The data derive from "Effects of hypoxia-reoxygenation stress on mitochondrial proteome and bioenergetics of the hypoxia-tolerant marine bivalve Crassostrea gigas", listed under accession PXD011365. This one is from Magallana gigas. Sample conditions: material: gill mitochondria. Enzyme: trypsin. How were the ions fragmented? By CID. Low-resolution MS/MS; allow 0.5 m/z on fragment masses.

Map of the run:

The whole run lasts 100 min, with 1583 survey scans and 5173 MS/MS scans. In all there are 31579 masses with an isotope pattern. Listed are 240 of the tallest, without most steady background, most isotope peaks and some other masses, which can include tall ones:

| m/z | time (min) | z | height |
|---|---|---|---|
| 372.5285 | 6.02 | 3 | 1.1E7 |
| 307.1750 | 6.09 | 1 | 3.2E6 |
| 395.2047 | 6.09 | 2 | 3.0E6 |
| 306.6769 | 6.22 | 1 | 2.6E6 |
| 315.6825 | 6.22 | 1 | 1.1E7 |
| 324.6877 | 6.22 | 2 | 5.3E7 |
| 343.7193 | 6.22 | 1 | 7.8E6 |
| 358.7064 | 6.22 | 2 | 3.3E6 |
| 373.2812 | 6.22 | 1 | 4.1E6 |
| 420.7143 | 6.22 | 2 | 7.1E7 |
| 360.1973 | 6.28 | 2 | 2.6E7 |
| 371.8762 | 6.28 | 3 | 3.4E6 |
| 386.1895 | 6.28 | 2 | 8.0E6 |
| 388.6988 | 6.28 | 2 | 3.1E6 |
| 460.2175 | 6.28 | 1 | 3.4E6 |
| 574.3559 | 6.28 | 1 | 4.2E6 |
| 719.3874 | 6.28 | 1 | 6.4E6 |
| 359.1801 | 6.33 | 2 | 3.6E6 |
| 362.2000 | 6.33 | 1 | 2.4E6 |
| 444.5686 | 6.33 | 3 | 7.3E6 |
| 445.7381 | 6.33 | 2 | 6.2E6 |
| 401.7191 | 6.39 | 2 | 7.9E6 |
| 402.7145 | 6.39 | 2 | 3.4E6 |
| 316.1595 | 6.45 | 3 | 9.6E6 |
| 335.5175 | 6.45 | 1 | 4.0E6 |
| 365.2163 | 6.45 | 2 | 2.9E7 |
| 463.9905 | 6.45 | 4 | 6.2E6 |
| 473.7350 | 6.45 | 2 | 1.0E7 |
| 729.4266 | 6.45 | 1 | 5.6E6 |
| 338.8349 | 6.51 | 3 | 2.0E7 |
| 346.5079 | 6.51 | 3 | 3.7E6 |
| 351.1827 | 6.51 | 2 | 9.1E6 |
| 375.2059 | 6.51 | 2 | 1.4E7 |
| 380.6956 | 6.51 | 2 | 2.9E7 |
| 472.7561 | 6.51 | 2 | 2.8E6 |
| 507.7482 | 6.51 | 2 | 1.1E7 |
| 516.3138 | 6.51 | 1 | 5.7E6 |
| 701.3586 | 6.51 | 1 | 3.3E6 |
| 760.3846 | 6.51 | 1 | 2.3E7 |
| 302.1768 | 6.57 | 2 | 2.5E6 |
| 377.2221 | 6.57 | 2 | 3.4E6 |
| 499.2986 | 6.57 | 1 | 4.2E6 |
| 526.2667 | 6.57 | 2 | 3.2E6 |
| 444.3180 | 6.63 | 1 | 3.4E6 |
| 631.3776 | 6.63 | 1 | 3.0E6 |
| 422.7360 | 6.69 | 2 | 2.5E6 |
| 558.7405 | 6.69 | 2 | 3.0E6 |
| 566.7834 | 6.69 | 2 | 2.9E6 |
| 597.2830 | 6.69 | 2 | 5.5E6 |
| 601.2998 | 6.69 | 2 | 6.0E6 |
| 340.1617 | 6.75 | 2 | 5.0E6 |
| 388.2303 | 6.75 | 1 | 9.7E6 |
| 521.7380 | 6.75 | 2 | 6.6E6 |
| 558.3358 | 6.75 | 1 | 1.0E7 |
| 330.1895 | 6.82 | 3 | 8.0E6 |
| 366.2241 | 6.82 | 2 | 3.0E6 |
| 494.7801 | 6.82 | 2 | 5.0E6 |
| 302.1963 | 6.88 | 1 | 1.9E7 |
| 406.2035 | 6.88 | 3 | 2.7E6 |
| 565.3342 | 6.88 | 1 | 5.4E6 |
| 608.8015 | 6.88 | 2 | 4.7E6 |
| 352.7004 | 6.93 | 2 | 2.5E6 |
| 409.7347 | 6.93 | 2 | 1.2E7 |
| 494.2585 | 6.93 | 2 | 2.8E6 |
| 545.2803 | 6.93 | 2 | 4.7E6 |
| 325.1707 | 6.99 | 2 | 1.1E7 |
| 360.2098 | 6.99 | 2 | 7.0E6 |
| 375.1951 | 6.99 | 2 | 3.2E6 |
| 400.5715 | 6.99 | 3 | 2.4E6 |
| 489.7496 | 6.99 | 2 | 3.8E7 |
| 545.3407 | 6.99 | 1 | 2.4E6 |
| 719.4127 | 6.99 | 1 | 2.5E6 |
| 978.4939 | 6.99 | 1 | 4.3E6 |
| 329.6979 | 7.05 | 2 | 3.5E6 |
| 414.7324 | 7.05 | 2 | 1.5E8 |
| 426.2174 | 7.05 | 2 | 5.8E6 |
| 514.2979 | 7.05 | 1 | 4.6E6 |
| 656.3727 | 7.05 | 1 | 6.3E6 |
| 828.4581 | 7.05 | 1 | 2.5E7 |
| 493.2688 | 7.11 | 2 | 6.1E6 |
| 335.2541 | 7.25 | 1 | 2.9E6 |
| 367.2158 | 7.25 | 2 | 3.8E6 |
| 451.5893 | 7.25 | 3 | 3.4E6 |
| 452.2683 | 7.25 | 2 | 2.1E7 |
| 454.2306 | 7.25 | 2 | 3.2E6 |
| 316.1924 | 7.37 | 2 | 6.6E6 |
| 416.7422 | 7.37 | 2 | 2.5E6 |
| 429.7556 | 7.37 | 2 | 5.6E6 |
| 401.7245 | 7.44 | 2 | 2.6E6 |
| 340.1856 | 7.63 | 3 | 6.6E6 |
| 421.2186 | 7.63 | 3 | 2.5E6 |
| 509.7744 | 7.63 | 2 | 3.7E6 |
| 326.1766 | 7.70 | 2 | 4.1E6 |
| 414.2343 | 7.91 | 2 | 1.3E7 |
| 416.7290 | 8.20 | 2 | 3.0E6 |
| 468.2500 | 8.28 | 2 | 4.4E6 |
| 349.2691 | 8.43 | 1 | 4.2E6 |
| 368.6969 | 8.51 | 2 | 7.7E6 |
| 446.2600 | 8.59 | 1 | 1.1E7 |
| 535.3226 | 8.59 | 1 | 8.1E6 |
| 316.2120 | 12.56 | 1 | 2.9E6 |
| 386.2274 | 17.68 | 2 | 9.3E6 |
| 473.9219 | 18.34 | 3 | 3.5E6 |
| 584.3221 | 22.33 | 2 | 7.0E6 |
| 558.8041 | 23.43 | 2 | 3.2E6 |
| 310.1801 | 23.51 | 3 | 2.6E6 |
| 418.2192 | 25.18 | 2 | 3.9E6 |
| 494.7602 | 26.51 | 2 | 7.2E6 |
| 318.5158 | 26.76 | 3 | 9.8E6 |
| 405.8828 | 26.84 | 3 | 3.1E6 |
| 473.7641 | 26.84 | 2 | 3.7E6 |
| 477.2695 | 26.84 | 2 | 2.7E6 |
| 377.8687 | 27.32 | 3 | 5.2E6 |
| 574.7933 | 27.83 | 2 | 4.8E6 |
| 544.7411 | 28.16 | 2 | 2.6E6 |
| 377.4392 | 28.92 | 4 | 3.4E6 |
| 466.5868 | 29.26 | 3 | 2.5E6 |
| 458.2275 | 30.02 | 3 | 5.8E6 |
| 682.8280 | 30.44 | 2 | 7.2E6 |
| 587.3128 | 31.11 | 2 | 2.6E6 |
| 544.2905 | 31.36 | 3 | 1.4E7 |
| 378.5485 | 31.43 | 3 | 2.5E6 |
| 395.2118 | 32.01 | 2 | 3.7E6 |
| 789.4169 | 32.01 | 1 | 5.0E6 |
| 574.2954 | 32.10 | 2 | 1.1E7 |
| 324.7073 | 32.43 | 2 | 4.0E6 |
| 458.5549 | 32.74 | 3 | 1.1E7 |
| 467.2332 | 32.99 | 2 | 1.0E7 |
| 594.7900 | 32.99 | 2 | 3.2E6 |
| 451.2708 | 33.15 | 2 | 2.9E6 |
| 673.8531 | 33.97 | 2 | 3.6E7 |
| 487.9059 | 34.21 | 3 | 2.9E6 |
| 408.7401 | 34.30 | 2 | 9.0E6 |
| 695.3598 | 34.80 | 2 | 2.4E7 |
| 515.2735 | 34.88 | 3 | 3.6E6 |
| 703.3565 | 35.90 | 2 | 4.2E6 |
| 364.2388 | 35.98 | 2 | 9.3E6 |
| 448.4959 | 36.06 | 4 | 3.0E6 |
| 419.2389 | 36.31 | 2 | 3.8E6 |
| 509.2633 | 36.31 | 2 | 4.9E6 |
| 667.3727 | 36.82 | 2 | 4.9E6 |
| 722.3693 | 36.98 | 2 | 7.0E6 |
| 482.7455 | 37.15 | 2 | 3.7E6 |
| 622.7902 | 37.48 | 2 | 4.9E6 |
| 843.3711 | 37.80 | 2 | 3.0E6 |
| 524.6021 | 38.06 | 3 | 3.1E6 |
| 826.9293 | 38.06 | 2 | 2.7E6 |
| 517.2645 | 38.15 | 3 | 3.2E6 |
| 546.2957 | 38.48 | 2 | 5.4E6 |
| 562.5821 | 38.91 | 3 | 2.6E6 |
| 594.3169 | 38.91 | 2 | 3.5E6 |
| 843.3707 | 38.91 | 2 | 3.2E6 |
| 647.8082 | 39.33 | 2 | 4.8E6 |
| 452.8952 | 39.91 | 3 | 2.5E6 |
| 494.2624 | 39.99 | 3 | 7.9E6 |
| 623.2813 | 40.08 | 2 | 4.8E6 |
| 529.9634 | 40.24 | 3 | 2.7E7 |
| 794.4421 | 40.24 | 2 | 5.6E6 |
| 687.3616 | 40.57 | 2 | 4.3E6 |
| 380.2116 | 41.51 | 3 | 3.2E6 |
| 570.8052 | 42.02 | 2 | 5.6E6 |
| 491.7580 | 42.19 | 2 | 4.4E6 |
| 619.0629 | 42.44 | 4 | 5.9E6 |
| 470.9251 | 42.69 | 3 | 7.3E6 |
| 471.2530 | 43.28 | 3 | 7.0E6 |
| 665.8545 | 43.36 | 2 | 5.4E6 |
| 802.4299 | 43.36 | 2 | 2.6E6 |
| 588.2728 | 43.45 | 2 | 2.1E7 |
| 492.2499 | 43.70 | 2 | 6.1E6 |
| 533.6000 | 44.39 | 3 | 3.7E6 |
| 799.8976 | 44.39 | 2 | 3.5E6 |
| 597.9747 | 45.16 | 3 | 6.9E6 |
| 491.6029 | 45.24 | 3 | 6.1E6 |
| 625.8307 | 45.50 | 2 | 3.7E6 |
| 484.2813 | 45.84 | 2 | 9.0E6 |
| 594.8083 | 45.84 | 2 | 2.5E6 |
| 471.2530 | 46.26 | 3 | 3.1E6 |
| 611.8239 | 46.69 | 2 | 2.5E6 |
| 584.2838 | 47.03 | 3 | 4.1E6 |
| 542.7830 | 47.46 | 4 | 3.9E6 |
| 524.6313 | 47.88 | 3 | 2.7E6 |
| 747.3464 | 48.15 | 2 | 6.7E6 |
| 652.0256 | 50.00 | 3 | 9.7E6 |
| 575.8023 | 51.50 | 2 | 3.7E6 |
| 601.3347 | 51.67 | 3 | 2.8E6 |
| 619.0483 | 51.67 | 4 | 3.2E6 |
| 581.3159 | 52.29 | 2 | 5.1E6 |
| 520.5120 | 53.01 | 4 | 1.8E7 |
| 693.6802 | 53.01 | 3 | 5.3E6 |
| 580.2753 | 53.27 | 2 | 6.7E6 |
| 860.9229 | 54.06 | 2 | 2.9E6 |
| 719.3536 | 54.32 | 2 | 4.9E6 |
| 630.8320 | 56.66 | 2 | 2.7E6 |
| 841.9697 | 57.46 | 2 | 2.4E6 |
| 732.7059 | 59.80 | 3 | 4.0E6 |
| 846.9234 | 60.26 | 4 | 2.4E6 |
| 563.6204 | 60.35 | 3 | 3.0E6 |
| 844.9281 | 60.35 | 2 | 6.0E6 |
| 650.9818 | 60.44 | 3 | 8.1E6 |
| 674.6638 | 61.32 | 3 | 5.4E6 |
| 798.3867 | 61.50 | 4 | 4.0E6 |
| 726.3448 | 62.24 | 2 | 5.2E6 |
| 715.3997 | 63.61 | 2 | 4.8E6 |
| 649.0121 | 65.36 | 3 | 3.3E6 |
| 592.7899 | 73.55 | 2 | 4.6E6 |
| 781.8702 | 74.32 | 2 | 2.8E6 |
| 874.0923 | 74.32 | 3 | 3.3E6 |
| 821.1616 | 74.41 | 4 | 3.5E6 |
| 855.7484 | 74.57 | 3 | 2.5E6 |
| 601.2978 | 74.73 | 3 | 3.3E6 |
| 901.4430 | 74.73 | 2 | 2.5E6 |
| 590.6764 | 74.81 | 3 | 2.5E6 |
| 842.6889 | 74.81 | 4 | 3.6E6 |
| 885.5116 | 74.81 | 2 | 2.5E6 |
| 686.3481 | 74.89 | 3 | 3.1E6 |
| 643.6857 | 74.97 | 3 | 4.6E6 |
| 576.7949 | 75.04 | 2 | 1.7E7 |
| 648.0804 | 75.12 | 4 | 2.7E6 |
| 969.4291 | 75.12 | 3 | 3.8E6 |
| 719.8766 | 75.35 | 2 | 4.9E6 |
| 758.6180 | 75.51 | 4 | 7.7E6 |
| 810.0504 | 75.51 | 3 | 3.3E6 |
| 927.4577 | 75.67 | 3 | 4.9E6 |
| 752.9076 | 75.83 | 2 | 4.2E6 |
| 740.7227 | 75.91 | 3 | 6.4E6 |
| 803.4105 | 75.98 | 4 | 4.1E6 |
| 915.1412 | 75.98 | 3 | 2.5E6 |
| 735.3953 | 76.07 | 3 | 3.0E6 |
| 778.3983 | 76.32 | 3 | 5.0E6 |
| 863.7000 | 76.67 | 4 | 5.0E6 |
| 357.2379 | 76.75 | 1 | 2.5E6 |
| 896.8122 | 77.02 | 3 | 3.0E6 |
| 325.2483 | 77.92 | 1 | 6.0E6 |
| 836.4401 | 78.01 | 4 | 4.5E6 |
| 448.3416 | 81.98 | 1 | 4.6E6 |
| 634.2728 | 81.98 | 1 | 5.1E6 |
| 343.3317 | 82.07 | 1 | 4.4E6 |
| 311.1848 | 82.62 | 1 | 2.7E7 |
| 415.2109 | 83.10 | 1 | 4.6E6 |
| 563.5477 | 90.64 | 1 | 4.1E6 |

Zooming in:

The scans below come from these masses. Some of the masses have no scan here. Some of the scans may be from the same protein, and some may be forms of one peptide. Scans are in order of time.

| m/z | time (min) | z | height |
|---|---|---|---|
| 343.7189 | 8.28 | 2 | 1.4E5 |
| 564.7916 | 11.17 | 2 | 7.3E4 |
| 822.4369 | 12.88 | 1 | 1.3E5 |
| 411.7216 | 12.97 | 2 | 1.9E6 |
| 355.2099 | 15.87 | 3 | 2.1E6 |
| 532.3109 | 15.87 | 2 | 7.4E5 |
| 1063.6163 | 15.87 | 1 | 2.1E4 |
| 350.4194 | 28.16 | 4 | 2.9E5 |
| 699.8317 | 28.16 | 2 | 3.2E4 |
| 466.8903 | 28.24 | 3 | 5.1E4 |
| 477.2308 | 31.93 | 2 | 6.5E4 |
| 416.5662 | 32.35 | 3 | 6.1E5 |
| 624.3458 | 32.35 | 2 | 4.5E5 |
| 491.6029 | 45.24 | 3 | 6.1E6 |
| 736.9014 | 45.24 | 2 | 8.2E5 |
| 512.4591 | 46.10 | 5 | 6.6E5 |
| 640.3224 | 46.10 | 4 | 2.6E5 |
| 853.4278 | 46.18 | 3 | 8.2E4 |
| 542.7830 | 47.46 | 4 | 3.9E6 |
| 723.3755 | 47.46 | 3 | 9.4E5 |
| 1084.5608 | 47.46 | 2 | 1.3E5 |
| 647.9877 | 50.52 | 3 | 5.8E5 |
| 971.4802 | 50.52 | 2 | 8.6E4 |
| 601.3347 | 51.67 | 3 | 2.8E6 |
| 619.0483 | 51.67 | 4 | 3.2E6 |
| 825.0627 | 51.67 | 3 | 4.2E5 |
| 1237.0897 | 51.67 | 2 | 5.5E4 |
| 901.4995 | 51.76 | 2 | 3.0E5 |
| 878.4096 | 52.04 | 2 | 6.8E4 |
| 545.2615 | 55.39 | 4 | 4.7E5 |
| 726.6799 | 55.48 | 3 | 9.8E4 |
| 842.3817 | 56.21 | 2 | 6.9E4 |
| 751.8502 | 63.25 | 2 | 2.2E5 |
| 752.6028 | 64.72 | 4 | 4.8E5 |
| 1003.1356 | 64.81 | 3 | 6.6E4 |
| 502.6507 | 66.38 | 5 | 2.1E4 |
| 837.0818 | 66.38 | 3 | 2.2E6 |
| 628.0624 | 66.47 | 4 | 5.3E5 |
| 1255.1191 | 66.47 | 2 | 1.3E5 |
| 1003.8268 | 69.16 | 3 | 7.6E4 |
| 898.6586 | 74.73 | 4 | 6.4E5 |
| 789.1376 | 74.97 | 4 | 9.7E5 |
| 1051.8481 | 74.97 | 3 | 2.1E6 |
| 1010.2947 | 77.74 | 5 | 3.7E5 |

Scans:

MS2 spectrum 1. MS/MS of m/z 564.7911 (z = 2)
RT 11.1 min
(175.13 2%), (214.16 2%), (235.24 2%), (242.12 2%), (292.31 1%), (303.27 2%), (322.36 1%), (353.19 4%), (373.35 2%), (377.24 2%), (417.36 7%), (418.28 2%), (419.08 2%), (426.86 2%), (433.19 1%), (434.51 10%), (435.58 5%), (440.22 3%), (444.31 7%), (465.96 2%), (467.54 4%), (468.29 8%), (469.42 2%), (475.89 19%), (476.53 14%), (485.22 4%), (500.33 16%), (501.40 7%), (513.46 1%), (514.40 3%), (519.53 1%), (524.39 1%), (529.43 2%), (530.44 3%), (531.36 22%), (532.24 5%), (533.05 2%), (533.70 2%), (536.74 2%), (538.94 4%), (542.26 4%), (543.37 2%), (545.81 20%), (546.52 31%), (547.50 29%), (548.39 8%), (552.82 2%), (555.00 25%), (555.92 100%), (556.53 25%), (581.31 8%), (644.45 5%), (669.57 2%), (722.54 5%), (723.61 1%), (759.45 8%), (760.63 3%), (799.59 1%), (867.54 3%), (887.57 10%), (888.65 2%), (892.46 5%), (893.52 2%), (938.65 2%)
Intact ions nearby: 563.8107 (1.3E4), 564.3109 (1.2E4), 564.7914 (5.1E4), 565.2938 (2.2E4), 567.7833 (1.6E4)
Top candidate: QIQDLNNQR [secure, 99%]
Protein: Paramyosin (CGI_10025110, K1R1B3, Magallana gigas)
Matched peaks:
175.13: y1
303.27: y2
353.19: b3-NH3
417.36: y3
418.28: y3 isotope
444.31: y7(2+)
468.29: b4-NH3
469.42: b4-NH3 isotope
485.22: b4
514.40: y4-NH3
531.36: y4
532.24: y4 isotope
555.92: precursor-H2O(2+)
581.31: b5-NH3
644.45: y5
759.45: y6
760.63: y6 isotope
887.57: y7
888.65: y7 isotope

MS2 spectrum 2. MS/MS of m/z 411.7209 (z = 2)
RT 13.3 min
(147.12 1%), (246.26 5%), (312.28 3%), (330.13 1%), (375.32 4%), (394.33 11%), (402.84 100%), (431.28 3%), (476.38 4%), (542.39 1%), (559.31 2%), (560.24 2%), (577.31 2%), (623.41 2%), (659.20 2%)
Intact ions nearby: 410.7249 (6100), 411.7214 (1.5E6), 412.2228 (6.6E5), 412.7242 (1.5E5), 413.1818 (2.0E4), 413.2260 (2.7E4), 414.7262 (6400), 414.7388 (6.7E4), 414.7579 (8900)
Top candidate: QAFTEVK [secure, 99%]
Protein: ATP synthase subunit b (A0A8W8J0D1, Magallana gigas)
Matched peaks:
147.12: y1
246.26: y2
312.28: y5(2+)
375.32: y3
402.84: precursor-H2O(2+)
431.28: b4-NH3
476.38: y4
559.31: b5-H2O
577.31: b5
623.41: y5

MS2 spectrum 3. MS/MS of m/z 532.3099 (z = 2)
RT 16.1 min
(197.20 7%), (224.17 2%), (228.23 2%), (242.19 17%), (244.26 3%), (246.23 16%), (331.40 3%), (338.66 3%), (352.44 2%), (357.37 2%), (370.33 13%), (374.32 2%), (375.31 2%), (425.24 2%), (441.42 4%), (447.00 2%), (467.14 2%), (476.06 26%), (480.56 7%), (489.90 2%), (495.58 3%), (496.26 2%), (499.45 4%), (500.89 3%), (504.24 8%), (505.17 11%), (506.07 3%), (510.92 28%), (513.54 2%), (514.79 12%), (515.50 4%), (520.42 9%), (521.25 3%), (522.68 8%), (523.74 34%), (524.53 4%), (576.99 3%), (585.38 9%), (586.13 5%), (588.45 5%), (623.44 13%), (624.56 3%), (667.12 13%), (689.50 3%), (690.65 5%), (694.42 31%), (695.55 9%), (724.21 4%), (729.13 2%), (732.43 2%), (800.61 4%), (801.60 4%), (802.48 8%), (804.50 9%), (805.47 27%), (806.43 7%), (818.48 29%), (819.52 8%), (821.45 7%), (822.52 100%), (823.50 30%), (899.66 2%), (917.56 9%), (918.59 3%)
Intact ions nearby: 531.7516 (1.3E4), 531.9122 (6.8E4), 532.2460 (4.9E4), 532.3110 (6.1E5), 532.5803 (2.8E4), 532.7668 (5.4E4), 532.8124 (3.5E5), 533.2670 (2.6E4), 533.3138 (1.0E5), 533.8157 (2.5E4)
Against scan 2, the neutral mass is about 241.18 Da heavier. Recurring here: that scan's y2, y3 and y5. Moved by the same mass: that scan's b5 to 818.48 (b7 here).
Top candidate: LKQAFTEVK [secure, 99%]
Protein: ATP synthase subunit b (A0A8W8J0D1, Magallana gigas)
Matched peaks:
224.17: b2-H2O
228.23: y2-H2O
242.19: b2
246.23: y2
370.33: b3
375.31: y3
441.42: b4
476.06: y8(2+)
523.74: precursor-H2O(2+)
588.45: b5
623.44: y5
624.56: y5 isotope
689.50: b6
694.42: y6
695.55: y6 isotope
804.50: y7-H2O
805.47: y7-NH3
806.43: y7-NH3 isotope
818.48: b7
819.52: b7 isotope
822.52: y7
823.50: y7 isotope
917.56: b8
918.59: b8 isotope

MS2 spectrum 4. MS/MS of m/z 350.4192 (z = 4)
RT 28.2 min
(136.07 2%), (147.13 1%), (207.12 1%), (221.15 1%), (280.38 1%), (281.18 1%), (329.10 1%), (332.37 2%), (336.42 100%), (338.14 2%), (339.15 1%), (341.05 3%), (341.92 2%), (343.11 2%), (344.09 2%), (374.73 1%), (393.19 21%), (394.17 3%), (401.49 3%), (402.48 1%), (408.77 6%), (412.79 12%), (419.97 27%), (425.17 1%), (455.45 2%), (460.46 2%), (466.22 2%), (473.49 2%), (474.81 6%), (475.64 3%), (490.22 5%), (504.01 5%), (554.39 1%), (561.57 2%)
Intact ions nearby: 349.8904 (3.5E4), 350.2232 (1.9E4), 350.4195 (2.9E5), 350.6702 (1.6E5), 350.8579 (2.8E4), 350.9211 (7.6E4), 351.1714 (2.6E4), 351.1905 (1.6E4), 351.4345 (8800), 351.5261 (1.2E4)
Top candidate: YGGDPAFHEHIR [secure, 99%]
Protein: Steroid 5-alpha reductase C-terminal domain-containing protein (A0A8W8MK55, Magallana gigas)
Matched peaks:
336.42: y8(3+)
393.19: b4
394.17: b4 isotope
412.79: y11(3+)
419.97: y6(2+)
455.45: y7(2+)
490.22: b5
504.01: y8(2+)

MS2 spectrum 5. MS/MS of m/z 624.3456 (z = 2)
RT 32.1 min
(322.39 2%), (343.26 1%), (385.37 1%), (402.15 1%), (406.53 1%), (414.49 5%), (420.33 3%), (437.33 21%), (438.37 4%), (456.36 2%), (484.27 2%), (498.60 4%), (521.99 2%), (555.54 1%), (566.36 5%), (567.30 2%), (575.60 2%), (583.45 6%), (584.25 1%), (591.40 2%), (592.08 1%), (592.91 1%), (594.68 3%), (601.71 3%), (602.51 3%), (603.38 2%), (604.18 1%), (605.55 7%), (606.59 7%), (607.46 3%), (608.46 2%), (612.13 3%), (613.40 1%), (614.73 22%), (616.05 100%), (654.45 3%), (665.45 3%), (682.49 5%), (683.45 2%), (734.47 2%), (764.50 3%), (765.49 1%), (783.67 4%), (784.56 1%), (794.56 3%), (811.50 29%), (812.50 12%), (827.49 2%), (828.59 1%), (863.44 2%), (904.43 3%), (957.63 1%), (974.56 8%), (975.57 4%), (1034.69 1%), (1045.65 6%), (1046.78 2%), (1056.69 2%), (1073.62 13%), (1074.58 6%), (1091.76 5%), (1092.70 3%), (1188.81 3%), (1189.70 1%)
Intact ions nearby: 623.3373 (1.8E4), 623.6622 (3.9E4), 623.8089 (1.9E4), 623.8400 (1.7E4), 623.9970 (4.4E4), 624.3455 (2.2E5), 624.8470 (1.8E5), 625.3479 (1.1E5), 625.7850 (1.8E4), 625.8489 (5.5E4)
Top candidate: RGGNVVVEYVR [secure, 99%]
Protein: ATP synthase subunit b (A0A8W8J0D1, Magallana gigas)
Matched peaks:
420.33: y3-NH3
437.33: y3
438.37: y3 isotope
484.27: b5
583.45: b6
584.25: b6 isotope
654.45: a7
682.49: b7
683.45: b7 isotope
764.50: y6
765.49: y6 isotope
794.56: b8-NH3
811.50: b8
812.50: b8 isotope
974.56: b9
975.57: b9 isotope
1045.65: a10
1073.62: b10
1091.76: y10
1092.70: y10 isotope

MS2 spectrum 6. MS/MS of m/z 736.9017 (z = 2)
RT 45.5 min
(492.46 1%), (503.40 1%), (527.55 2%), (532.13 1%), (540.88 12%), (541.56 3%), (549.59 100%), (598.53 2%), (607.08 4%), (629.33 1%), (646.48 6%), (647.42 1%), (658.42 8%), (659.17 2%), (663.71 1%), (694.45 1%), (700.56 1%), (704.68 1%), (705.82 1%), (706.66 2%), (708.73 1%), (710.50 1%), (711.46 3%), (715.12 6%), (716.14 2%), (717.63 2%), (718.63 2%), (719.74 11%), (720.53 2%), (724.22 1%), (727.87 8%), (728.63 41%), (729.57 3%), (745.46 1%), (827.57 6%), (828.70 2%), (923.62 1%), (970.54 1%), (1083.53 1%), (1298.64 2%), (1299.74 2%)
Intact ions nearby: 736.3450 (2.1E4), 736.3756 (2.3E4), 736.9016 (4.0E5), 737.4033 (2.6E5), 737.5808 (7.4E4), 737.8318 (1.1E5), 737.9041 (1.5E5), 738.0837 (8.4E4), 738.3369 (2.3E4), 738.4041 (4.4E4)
Top candidate: FLDNRVPQLTNR [secure, 99%]
Protein: ATP synthase subunit b (A0A8W8J0D1, Magallana gigas)
Matched peaks:
549.59: y9(2+)
607.08: y10(2+)
646.48: b5
647.42: b5 isotope
711.46: y6-NH3
727.87: precursor-H2O(2+)
827.57: y7
828.70: y7 isotope
1298.64: b11
1299.74: b11 isotope

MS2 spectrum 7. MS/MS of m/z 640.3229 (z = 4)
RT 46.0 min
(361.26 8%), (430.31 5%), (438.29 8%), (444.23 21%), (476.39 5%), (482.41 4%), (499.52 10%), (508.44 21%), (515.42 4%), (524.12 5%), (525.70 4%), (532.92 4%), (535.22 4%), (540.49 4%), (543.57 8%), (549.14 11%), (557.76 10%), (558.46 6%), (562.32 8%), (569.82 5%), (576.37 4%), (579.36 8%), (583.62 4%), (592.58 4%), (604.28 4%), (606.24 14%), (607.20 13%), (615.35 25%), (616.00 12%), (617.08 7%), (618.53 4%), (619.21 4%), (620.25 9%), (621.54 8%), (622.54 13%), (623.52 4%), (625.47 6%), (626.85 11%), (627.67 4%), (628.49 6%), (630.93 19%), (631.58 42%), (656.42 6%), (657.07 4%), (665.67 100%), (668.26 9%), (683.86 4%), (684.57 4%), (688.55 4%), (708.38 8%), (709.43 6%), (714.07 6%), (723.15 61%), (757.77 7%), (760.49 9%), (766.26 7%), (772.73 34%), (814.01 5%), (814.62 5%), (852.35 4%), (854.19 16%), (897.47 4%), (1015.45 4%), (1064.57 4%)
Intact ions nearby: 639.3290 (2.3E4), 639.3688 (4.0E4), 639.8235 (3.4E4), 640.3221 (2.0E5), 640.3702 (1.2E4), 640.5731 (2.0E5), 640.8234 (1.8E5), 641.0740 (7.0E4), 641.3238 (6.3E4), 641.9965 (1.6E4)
Top candidate: DM[Oxidation]KNYPSYVDPGTVPRPEIVHK [secure, 98%]
Protein: ATP synthase subunit b (A0A8W8J0D1, Magallana gigas)
Matched peaks:
444.23: y12(3+)
508.44: b8(2+)
557.76: b9(2+)
615.35: b10(2+)
665.67: y12(2+)
668.26: b5
723.15: y13(2+)
772.73: y14(2+)
852.35: b7
854.19: y15(2+)
897.47: y16(2+)
1015.45: b8

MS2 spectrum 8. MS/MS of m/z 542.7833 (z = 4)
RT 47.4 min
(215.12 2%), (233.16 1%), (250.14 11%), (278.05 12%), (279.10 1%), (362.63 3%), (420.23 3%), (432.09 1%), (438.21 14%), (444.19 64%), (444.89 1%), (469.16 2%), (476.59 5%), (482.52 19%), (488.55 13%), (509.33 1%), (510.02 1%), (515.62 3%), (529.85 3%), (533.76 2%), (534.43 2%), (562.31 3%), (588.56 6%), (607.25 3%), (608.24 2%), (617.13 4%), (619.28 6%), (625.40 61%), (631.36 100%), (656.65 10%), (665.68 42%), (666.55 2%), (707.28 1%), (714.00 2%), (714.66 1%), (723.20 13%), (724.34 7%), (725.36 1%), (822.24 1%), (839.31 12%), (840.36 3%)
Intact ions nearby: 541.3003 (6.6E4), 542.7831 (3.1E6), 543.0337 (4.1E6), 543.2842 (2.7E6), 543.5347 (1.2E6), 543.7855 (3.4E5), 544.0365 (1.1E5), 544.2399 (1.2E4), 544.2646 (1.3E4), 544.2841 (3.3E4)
Against scan 7, the neutral mass is about 390.16 Da lighter. The peaks in common include scan 7's y12(2+) and y13(2+). Moved by the same mass: scan 7's b5 to 278.05 (b2 here).
Top candidate: NYPSYVDPGTVPRPEIVHK [probable, 90%]
Protein: ATP synthase subunit b (A0A8W8J0D1, Magallana gigas)
Matched peaks:
250.14: a2
278.05: b2
438.21: y12-H2O(3+)
444.19: y12(3+) or b4-H2O
482.52: y13(3+)
488.55: y8(2+) or b9-H2O(2+)
617.13: y11(2+)
625.40: y5
631.36: y17(3+)
656.65: y12-H2O(2+)
665.68: y12(2+)
714.00: y13-H2O(2+)
723.20: y13(2+)
839.31: b7
840.36: b7 isotope

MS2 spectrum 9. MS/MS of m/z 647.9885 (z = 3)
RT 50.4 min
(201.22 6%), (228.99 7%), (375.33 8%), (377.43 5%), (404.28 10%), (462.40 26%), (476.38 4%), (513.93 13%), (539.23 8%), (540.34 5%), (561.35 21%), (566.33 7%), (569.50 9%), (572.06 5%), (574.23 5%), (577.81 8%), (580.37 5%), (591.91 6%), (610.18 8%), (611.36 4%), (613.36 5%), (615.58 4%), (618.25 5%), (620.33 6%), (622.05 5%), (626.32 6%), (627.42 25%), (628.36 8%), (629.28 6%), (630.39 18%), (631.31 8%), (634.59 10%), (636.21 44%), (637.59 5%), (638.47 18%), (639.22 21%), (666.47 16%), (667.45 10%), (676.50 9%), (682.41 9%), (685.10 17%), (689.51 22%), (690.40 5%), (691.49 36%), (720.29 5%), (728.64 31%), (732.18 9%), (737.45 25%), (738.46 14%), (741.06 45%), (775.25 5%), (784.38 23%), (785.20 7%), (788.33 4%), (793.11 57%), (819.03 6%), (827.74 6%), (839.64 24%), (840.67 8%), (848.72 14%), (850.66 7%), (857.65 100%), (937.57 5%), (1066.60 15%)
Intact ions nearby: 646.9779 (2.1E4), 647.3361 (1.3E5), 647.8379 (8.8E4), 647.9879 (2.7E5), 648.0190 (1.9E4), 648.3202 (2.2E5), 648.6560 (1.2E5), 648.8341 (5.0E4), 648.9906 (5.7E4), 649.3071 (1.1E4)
Top candidate: DLEESTLQHEAQVSSLR [secure, 99%]
Protein: Paramyosin (CGI_10025110, K1R1B3, Magallana gigas)
Matched peaks:
201.22: a2
375.33: y3
462.40: y4
513.93: y9(2+)
561.35: y5
574.23: b5
577.81: y10(2+)
591.91: b10(2+)
627.42: b11(2+)
634.59: y11(2+)
682.41: b12-H2O(2+)
685.10: y12(2+)
689.51: y6
690.40: y6 isotope
691.49: b12(2+)
728.64: y13(2+)
732.18: b13-H2O(2+)
741.06: b13(2+)
788.33: b7
793.11: y14(2+)
848.72: y15-H2O(2+)
857.65: y15(2+)

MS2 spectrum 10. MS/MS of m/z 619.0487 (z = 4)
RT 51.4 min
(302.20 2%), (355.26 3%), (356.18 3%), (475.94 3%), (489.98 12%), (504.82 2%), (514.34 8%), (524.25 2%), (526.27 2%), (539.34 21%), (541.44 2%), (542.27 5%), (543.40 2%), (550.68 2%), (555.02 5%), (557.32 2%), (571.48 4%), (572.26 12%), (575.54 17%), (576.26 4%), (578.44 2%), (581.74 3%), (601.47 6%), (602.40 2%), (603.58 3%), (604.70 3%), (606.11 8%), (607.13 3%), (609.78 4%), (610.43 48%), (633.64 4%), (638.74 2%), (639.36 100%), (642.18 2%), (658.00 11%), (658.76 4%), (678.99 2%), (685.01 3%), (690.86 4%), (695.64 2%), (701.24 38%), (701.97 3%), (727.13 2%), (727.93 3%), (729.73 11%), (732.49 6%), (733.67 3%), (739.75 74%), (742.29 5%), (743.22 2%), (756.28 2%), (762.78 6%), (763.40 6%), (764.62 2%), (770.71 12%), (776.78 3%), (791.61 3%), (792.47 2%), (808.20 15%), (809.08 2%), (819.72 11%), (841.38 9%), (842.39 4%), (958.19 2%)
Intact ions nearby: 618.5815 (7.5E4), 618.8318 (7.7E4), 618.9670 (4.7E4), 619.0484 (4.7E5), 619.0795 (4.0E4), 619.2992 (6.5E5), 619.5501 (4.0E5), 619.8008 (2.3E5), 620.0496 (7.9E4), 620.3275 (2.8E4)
Top candidate: QEDWSNVHYLTRPDLSQQEK [secure, 99%]
Protein: ATP synthase subunit b (A0A8W8J0D1, Magallana gigas)
Matched peaks:
514.34: y4-H2O
539.34: y13(3+)
572.26: y14(3+)
610.43: y15(3+)
639.36: y16(3+)
658.00: y11(2+)
701.24: y17(3+)
732.49: y6
733.67: y6 isotope
739.75: y12(2+) or y18(3+)
742.29: b6-H2O
808.20: y13(2+)
841.38: b7-H2O

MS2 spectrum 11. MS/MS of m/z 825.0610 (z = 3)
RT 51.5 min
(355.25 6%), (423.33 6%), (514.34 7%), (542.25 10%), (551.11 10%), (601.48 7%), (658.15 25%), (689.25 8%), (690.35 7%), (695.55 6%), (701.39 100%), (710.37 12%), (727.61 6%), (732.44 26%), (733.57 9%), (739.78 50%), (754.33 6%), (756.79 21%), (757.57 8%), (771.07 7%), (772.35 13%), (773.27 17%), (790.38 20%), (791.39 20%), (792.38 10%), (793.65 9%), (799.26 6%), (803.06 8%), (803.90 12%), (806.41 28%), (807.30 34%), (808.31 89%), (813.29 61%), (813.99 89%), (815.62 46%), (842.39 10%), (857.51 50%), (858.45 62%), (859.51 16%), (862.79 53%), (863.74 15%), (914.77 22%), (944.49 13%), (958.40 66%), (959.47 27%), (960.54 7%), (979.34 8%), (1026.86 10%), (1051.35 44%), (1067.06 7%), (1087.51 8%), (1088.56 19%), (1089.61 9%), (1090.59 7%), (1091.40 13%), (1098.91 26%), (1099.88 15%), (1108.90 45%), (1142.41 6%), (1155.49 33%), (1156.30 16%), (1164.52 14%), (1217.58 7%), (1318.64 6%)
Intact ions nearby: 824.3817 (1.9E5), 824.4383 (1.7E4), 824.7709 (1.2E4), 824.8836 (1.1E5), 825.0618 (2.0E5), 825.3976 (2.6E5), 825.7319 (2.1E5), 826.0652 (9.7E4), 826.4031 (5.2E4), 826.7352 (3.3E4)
The same neutral mass as scan 10, at another charge and at about the same time. Recurring here: scan 10's y6, y11(2+), y13(2+) and y17(3+).
Top candidate: QEDWSNVHYLTRPDLSQQEK [secure, 99%]
Protein: ATP synthase subunit b (A0A8W8J0D1, Magallana gigas)
Matched peaks:
355.25: b3-H2O
514.34: y4-H2O
542.25: b4-NH3
551.11: y9(2+)
658.15: y11(2+)
701.39: y17(3+)
732.44: y6
733.57: y6 isotope
739.78: y12(2+) or y18(3+)
808.31: y13(2+)
813.99: b13(2+)
842.39: b7-NH3
857.51: y14(2+)
914.77: y15(2+)
944.49: y8
958.40: y16(2+)
979.34: b8-NH3
1051.35: y17(2+)
1108.90: y18(2+)
1142.41: b9-NH3

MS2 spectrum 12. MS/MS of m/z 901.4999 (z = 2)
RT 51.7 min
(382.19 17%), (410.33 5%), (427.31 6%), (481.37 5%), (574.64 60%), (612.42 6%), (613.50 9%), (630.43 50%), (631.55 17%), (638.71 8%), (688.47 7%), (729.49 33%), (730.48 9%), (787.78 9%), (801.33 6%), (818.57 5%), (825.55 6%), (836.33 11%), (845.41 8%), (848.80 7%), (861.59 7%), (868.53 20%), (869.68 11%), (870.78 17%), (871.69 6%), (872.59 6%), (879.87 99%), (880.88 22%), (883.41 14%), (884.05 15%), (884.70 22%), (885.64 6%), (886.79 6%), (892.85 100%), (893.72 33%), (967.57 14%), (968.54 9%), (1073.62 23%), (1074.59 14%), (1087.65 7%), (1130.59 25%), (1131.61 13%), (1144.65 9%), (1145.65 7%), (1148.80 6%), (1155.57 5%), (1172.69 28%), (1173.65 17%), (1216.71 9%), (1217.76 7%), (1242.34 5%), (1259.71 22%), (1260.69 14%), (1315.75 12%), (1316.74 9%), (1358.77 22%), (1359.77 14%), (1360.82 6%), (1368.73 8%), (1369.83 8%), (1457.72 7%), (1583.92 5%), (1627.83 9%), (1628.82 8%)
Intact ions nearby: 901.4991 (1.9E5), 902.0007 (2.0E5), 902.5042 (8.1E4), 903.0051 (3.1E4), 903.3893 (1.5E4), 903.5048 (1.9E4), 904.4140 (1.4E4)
Top candidate: GGNVVVEYVRVPVGTTR [secure, 99%]
Protein: ATP synthase subunit b (A0A8W8J0D1, Magallana gigas)
Matched peaks:
410.33: b5-NH3
427.31: b5
574.64: y10(2+)
612.42: y6-H2O
613.50: y6-NH3
630.43: y6
631.55: y6 isotope
688.47: y12(2+)
729.49: y7
730.48: y7 isotope
787.78: y14(2+)
801.33: b8-NH3
818.57: b8
868.53: y8-NH3
869.68: y8-NH3 isotope
892.85: precursor-H2O(2+)
967.57: y9-NH3
968.54: y9-NH3 isotope
1073.62: b10
1074.59: b10 isotope
1130.59: y10-NH3
1131.61: y10-NH3 isotope
1144.65: a11
1155.57: b11-NH3
1172.69: b11
1173.65: b11 isotope
1259.71: y11-NH3
1260.69: y11-NH3 isotope
1358.77: y12-NH3
1359.77: y12-NH3 isotope
1368.73: b13
1369.83: b13 isotope
1457.72: y13-NH3
1627.83: b16
1628.82: b16 isotope

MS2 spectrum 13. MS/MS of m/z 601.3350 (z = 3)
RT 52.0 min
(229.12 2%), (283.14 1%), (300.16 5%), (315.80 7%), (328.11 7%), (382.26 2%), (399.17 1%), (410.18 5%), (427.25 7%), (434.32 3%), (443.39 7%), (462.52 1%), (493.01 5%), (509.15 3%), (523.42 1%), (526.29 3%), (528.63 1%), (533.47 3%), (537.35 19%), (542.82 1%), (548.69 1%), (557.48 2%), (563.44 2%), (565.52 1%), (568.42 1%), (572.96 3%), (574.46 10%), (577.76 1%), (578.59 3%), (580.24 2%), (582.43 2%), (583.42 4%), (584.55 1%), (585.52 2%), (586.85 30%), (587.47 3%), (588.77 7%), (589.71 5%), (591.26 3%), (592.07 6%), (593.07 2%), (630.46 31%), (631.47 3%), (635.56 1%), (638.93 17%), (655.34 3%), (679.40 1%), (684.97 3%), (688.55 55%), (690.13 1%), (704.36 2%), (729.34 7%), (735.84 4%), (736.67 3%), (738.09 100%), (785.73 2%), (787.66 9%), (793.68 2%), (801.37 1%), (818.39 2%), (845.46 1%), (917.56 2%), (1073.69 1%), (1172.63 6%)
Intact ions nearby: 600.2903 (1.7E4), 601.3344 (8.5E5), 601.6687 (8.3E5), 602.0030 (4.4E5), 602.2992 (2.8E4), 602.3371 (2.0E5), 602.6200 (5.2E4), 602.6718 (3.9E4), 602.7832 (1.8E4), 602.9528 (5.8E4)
Same neutral mass as scan 12, at another charge and at about the same time. Shared peaks include scan 12's b5, b11, y6, y7, y10(2+), y12(2+) and y14(2+).
Top candidate: GGNVVVEYVRVPVGTTR [secure, 99%]
Protein: ATP synthase subunit b (A0A8W8J0D1, Magallana gigas)
Matched peaks:
229.12: b3
300.16: a4
315.80: y6(2+)
328.11: b4
427.25: b5
443.39: y8(2+)
493.01: y9(2+)
526.29: b6
533.47: y5
537.35: b10(2+)
574.46: y10(2+)
586.85: b11(2+)
630.46: y6
631.47: y6 isotope
638.93: y11(2+)
655.34: b7
684.97: b13(2+)
688.55: y12(2+)
729.34: y7
738.09: y13(2+)
787.66: y14(2+)
1172.63: b11

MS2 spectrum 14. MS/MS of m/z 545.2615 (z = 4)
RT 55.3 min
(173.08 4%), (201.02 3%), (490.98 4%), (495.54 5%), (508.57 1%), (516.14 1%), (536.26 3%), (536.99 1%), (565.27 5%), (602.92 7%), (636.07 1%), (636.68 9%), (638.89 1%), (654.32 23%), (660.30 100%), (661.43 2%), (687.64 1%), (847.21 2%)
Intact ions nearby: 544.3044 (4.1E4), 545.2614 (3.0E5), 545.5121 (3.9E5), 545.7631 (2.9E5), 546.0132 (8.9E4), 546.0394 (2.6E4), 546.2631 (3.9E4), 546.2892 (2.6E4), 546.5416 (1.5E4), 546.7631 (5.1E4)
Top candidate: SIATLM[Oxidation]SDEVFHDVAYHAR [probable, 90%]
Protein: Anion exchange protein (A0A8W8KXZ1, Magallana gigas)
Matched peaks:
173.08: a2
201.02: b2
565.27: y14(3+)
602.92: y15(3+)
636.68: y16(3+)
654.32: y17-H2O(3+) or y17-NH3(3+)
660.30: y17(3+)

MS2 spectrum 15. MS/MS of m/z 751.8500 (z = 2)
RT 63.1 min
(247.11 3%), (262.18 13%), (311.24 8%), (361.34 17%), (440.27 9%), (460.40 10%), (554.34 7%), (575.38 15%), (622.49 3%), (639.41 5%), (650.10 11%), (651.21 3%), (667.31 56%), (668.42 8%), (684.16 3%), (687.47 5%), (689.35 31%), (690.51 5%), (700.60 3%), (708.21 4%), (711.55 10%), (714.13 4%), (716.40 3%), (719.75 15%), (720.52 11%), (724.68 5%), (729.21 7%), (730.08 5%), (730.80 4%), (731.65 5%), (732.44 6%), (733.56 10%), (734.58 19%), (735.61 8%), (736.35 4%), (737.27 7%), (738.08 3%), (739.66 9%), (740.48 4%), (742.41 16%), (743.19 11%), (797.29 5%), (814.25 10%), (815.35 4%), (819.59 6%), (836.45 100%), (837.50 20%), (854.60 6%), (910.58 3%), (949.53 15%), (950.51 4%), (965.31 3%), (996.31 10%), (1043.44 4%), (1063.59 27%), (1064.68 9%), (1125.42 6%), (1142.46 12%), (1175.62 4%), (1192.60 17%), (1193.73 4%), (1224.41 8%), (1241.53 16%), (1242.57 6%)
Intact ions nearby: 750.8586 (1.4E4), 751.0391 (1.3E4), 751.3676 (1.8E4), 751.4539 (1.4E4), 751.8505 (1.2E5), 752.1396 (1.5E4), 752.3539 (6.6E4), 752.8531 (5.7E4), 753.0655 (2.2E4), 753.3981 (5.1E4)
Top candidate: M[Oxidation]YENIFNDVVSR [secure, 99%]
Protein: Uncharacterized protein (A0A8W8JW64, Magallana gigas)
Matched peaks:
262.18: y2
311.24: b2
361.34: y3
440.27: b3
460.40: y4
554.34: b4
575.38: y5
639.41: a5
667.31: b5
668.42: b5 isotope
689.35: y6
690.51: y6 isotope
797.29: b6-NH3
814.25: b6
815.35: b6 isotope
836.45: y7
837.50: y7 isotope
949.53: y8
950.51: y8 isotope
1043.44: b8
1063.59: y9
1064.68: y9 isotope
1125.42: b9-NH3
1142.46: b9
1175.62: y10-NH3
1192.60: y10
1193.73: y10 isotope
1241.53: b10
1242.57: b10 isotope

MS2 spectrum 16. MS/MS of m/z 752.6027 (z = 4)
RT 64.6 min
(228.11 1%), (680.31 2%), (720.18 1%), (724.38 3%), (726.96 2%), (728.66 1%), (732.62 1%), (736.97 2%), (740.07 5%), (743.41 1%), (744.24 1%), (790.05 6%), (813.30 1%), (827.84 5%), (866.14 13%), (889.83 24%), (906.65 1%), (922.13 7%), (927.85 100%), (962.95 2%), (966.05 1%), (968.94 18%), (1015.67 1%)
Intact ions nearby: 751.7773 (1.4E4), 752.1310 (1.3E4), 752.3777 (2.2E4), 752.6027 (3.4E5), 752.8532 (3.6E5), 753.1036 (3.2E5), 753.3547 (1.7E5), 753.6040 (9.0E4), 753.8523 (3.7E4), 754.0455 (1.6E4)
Top candidate: NLNADIDTLREQLEEEQESKSDM[Oxidation]QR [probable, 90%]
Protein: Paramyosin (CGI_10025110, K1R1B3, Magallana gigas)
Matched peaks:
680.31: y16(3+)
740.07: b13-H2O(2+)
790.05: y19(3+)
827.84: y20(3+)
866.14: y21(3+)
889.83: y22(3+)
927.85: y23(3+)

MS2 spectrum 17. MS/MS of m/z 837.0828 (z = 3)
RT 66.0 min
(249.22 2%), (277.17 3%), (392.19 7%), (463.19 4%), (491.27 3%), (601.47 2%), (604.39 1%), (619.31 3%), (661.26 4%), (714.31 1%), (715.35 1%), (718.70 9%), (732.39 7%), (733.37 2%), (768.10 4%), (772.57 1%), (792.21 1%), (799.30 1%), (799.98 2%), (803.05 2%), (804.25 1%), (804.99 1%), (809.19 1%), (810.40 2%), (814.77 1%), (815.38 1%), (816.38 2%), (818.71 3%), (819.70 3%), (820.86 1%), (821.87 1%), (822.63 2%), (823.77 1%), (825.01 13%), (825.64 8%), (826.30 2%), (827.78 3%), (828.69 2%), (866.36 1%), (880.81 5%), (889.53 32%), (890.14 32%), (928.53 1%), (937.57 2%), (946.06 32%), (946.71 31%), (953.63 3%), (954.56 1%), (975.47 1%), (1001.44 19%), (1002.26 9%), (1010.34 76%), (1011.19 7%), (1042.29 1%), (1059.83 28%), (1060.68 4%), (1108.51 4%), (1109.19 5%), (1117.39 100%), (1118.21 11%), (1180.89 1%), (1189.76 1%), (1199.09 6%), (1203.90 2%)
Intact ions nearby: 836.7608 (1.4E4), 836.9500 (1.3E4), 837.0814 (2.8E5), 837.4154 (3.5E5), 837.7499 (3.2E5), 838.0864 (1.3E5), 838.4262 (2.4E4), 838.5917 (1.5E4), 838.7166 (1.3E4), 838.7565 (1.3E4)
Top candidate: LYDVQIENVDLQLENNYRDR [secure, 99%]
Protein: ATP synthase subunit b (A0A8W8J0D1, Magallana gigas)
Matched peaks:
277.17: b2
392.19: b3
491.27: b4
619.31: b5
718.70: y11(2+)
732.39: b6
733.37: b6 isotope
768.10: y12(2+)
825.01: y13(2+)
889.53: y14(2+)
946.06: y15(2+)
1001.44: y16-NH3(2+) or y16-H2O(2+)
1010.34: y16(2+)
1059.83: y17(2+)
1117.39: y18(2+)

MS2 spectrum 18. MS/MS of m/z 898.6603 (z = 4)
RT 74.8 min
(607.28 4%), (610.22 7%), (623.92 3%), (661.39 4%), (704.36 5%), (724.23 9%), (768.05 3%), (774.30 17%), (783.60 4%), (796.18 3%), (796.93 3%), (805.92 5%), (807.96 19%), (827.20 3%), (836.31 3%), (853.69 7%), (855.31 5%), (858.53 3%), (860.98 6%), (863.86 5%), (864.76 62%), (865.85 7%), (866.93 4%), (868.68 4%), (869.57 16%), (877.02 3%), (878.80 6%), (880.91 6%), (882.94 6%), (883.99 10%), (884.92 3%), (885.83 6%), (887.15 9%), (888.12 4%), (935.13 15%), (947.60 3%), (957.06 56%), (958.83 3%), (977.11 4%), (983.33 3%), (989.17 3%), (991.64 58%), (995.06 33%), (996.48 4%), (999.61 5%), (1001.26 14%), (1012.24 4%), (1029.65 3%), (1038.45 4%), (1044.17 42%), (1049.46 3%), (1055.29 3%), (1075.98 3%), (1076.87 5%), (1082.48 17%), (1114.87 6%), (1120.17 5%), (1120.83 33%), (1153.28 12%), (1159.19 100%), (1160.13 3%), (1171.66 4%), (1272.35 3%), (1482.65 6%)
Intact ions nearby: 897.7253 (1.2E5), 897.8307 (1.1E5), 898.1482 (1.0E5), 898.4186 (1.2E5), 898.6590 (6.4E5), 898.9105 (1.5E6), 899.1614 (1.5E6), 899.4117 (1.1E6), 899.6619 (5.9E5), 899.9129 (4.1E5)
Top candidate: LSNPHHYEFDM[Oxidation]FGNYIKPLTGINYNFDDDV [secure, 98%]
Protein: Uncharacterized protein (A0A8W8JW64, Magallana gigas)
Matched peaks:
610.22: y5
724.23: y6
774.30: b19(3+)
807.96: b20(3+)
864.76: b22(3+)
887.15: y7
888.12: y7 isotope
935.13: b15(2+) or y16-H2O(2+)
957.06: b24(3+)
991.64: b16(2+)
995.06: b25(3+)
1001.26: y8
1029.65: y18(2+)
1044.17: b26(3+)
1082.48: b27(3+)
1120.83: b28(3+)
1159.19: b29(3+)
1272.35: y11
1482.65: y13

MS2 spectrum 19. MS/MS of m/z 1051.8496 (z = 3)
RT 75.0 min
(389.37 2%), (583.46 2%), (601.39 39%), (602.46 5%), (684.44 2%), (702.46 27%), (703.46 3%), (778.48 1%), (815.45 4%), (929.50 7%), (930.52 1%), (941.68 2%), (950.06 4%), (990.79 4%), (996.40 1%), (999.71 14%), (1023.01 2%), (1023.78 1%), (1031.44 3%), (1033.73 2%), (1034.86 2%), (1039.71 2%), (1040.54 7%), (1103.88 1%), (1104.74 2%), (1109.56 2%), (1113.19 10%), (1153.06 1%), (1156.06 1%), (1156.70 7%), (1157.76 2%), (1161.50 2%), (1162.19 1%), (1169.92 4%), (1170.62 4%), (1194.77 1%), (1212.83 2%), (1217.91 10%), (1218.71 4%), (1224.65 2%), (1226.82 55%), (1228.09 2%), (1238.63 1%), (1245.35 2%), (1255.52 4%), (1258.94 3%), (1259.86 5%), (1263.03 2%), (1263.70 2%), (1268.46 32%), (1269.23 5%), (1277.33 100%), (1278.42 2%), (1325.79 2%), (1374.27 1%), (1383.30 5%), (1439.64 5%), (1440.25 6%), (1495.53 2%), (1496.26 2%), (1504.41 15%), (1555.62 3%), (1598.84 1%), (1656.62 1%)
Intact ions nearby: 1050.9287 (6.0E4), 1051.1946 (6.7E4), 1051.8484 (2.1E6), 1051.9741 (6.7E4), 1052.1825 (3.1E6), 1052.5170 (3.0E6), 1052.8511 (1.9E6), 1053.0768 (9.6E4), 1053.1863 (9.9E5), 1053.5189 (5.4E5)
Top candidate: AELEKDYM[Oxidation]IDW[Dioxidation]ITNQVVQNITPDLEK [probable, 85%]
Protein: ATP synthase subunit b (A0A8W8J0D1, Magallana gigas)
Matched peaks:
389.37: y3
601.39: y5
602.46: y5 isotope
702.46: y6
703.46: y6 isotope
815.45: y7
929.50: y8
930.52: y8 isotope
950.06: b15(2+)
999.71: b16(2+)
1109.56: b9
1113.19: b18(2+)
1156.70: y10
1157.76: y10 isotope
1169.92: b19(2+)
1217.91: b20-H2O(2+)
1226.82: b20(2+)
1255.52: y11
1268.46: b21-H2O(2+)
1277.33: b21(2+)
1383.30: b23(2+)
1439.64: b24(2+)
1504.41: b25(2+)
1555.62: b12
1598.84: y14

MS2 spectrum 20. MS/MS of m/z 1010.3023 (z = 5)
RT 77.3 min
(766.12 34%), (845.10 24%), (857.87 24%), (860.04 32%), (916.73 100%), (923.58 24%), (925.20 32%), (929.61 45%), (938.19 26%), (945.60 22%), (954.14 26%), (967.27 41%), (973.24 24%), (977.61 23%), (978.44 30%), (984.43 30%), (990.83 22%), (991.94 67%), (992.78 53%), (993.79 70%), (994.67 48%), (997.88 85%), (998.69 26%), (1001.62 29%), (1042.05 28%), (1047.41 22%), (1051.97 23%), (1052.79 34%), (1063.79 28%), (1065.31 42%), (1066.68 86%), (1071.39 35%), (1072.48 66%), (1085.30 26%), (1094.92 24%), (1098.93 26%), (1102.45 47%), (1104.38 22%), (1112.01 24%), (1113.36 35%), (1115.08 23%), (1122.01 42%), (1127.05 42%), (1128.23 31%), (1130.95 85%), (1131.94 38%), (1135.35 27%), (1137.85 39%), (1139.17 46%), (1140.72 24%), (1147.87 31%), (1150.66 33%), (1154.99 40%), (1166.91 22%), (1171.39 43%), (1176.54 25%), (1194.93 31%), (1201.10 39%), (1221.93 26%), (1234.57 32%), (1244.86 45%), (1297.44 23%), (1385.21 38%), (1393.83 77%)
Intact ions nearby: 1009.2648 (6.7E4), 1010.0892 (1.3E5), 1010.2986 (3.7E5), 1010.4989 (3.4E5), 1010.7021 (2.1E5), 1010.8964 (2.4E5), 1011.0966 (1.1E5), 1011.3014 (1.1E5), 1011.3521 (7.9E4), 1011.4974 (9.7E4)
Top candidate: no reliable match

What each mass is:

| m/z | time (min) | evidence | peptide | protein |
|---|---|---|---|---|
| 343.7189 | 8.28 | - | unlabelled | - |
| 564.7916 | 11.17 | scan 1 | QIQDLNNQR | Paramyosin (K1R1B3) |
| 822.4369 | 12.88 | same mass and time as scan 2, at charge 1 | QAFTEVK | ATP synthase subunit b (A0A8W8J0D1) |
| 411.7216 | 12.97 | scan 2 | QAFTEVK | ATP synthase subunit b (A0A8W8J0D1) |
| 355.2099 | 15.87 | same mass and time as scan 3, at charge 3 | LKQAFTEVK | ATP synthase subunit b (A0A8W8J0D1) |
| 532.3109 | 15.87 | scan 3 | LKQAFTEVK | ATP synthase subunit b (A0A8W8J0D1) |
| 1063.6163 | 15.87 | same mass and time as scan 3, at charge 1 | LKQAFTEVK | ATP synthase subunit b (A0A8W8J0D1) |
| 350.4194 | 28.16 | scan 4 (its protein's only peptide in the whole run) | YGGDPAFHEHIR | Steroid 5-alpha reductase C-terminal domain-containing protein (A0A8W8MK55) (rests on one peptide) |
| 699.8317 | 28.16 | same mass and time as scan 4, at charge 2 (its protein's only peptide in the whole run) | YGGDPAFHEHIR | Steroid 5-alpha reductase C-terminal domain-containing protein (A0A8W8MK55) (rests on one peptide) |
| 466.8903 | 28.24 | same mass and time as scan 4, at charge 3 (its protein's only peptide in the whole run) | YGGDPAFHEHIR | Steroid 5-alpha reductase C-terminal domain-containing protein (A0A8W8MK55) (rests on one peptide) |
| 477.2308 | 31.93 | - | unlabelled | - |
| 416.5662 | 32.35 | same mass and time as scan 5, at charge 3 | RGGNVVVEYVR | ATP synthase subunit b (A0A8W8J0D1) |
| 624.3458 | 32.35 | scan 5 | RGGNVVVEYVR | ATP synthase subunit b (A0A8W8J0D1) |
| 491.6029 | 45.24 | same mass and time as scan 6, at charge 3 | FLDNRVPQLTNR | ATP synthase subunit b (A0A8W8J0D1) |
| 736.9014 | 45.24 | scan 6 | FLDNRVPQLTNR | ATP synthase subunit b (A0A8W8J0D1) |
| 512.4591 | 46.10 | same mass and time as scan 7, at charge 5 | DM[Oxidation]KNYPSYVDPGTVPRPEIVHK | ATP synthase subunit b (A0A8W8J0D1) |
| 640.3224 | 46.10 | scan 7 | DM[Oxidation]KNYPSYVDPGTVPRPEIVHK | ATP synthase subunit b (A0A8W8J0D1) |
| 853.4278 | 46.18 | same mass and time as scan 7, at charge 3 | DM[Oxidation]KNYPSYVDPGTVPRPEIVHK | ATP synthase subunit b (A0A8W8J0D1) |
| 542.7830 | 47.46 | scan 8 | NYPSYVDPGTVPRPEIVHK | ATP synthase subunit b (A0A8W8J0D1) |
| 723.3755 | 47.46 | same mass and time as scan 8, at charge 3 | NYPSYVDPGTVPRPEIVHK | ATP synthase subunit b (A0A8W8J0D1) |
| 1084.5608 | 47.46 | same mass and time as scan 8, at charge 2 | NYPSYVDPGTVPRPEIVHK | ATP synthase subunit b (A0A8W8J0D1) |
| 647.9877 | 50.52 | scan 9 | DLEESTLQHEAQVSSLR | Paramyosin (K1R1B3) |
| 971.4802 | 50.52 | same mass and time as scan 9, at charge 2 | DLEESTLQHEAQVSSLR | Paramyosin (K1R1B3) |
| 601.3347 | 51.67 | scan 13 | GGNVVVEYVRVPVGTTR | ATP synthase subunit b (A0A8W8J0D1) |
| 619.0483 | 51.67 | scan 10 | QEDWSNVHYLTRPDLSQQEK | ATP synthase subunit b (A0A8W8J0D1) |
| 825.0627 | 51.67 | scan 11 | QEDWSNVHYLTRPDLSQQEK | ATP synthase subunit b (A0A8W8J0D1) |
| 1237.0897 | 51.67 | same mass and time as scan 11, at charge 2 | QEDWSNVHYLTRPDLSQQEK | ATP synthase subunit b (A0A8W8J0D1) |
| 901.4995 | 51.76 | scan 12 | GGNVVVEYVRVPVGTTR | ATP synthase subunit b (A0A8W8J0D1) |
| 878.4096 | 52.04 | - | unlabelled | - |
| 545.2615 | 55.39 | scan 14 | SIATLM[Oxidation]SDEVFHDVAYHAR | Anion exchange protein (A0A8W8KXZ1) |
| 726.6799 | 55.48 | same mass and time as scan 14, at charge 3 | SIATLM[Oxidation]SDEVFHDVAYHAR | Anion exchange protein (A0A8W8KXZ1) |
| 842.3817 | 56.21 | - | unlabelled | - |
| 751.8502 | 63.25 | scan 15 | M[Oxidation]YENIFNDVVSR | Uncharacterized protein (A0A8W8JW64) |
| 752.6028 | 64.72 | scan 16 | NLNADIDTLREQLEEEQESKSDM[Oxidation]QR | Paramyosin (K1R1B3) |
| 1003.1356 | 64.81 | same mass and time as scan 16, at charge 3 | NLNADIDTLREQLEEEQESKSDM[Oxidation]QR | Paramyosin (K1R1B3) |
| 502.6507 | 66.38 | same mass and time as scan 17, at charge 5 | LYDVQIENVDLQLENNYRDR | ATP synthase subunit b (A0A8W8J0D1) |
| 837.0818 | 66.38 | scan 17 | LYDVQIENVDLQLENNYRDR | ATP synthase subunit b (A0A8W8J0D1) |
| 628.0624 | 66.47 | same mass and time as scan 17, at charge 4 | LYDVQIENVDLQLENNYRDR | ATP synthase subunit b (A0A8W8J0D1) |
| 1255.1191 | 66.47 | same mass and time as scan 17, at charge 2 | LYDVQIENVDLQLENNYRDR | ATP synthase subunit b (A0A8W8J0D1) |
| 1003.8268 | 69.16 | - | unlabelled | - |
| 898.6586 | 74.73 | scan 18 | LSNPHHYEFDM[Oxidation]FGNYIKPLTGINYNFDDDV | Uncharacterized protein (A0A8W8JW64) |
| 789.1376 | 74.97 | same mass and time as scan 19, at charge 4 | AELEKDYM[Oxidation]IDW[Dioxidation]ITNQVVQNITPDLEK | ATP synthase subunit b (A0A8W8J0D1) |
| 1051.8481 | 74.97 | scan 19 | AELEKDYM[Oxidation]IDW[Dioxidation]ITNQVVQNITPDLEK | ATP synthase subunit b (A0A8W8J0D1) |
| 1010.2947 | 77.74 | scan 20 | unlabelled | - |

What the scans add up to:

- Scans 1, 9 and 16: 3 peptides of Paramyosin (CGI_10025110, K1R1B3, Magallana gigas). These scans cover residues 194-210, 286-294 and 352-376 of its 712 residues.
- Scans 2, 3, 5, 6, 7, 8, 10, 11, 12, 13, 17 and 19: 10 peptides of ATP synthase subunit b (A0A8W8J0D1, Magallana gigas). These scans cover residues 72-91, 114-131, 170-191, 254-265, 302-330 and 344-369 of its 388 residues.
- Scans 15 and 18: 2 peptides of Uncharacterized protein (A0A8W8JW64, Magallana gigas). These scans cover residues 1-12 and 172-201 of its 201 residues.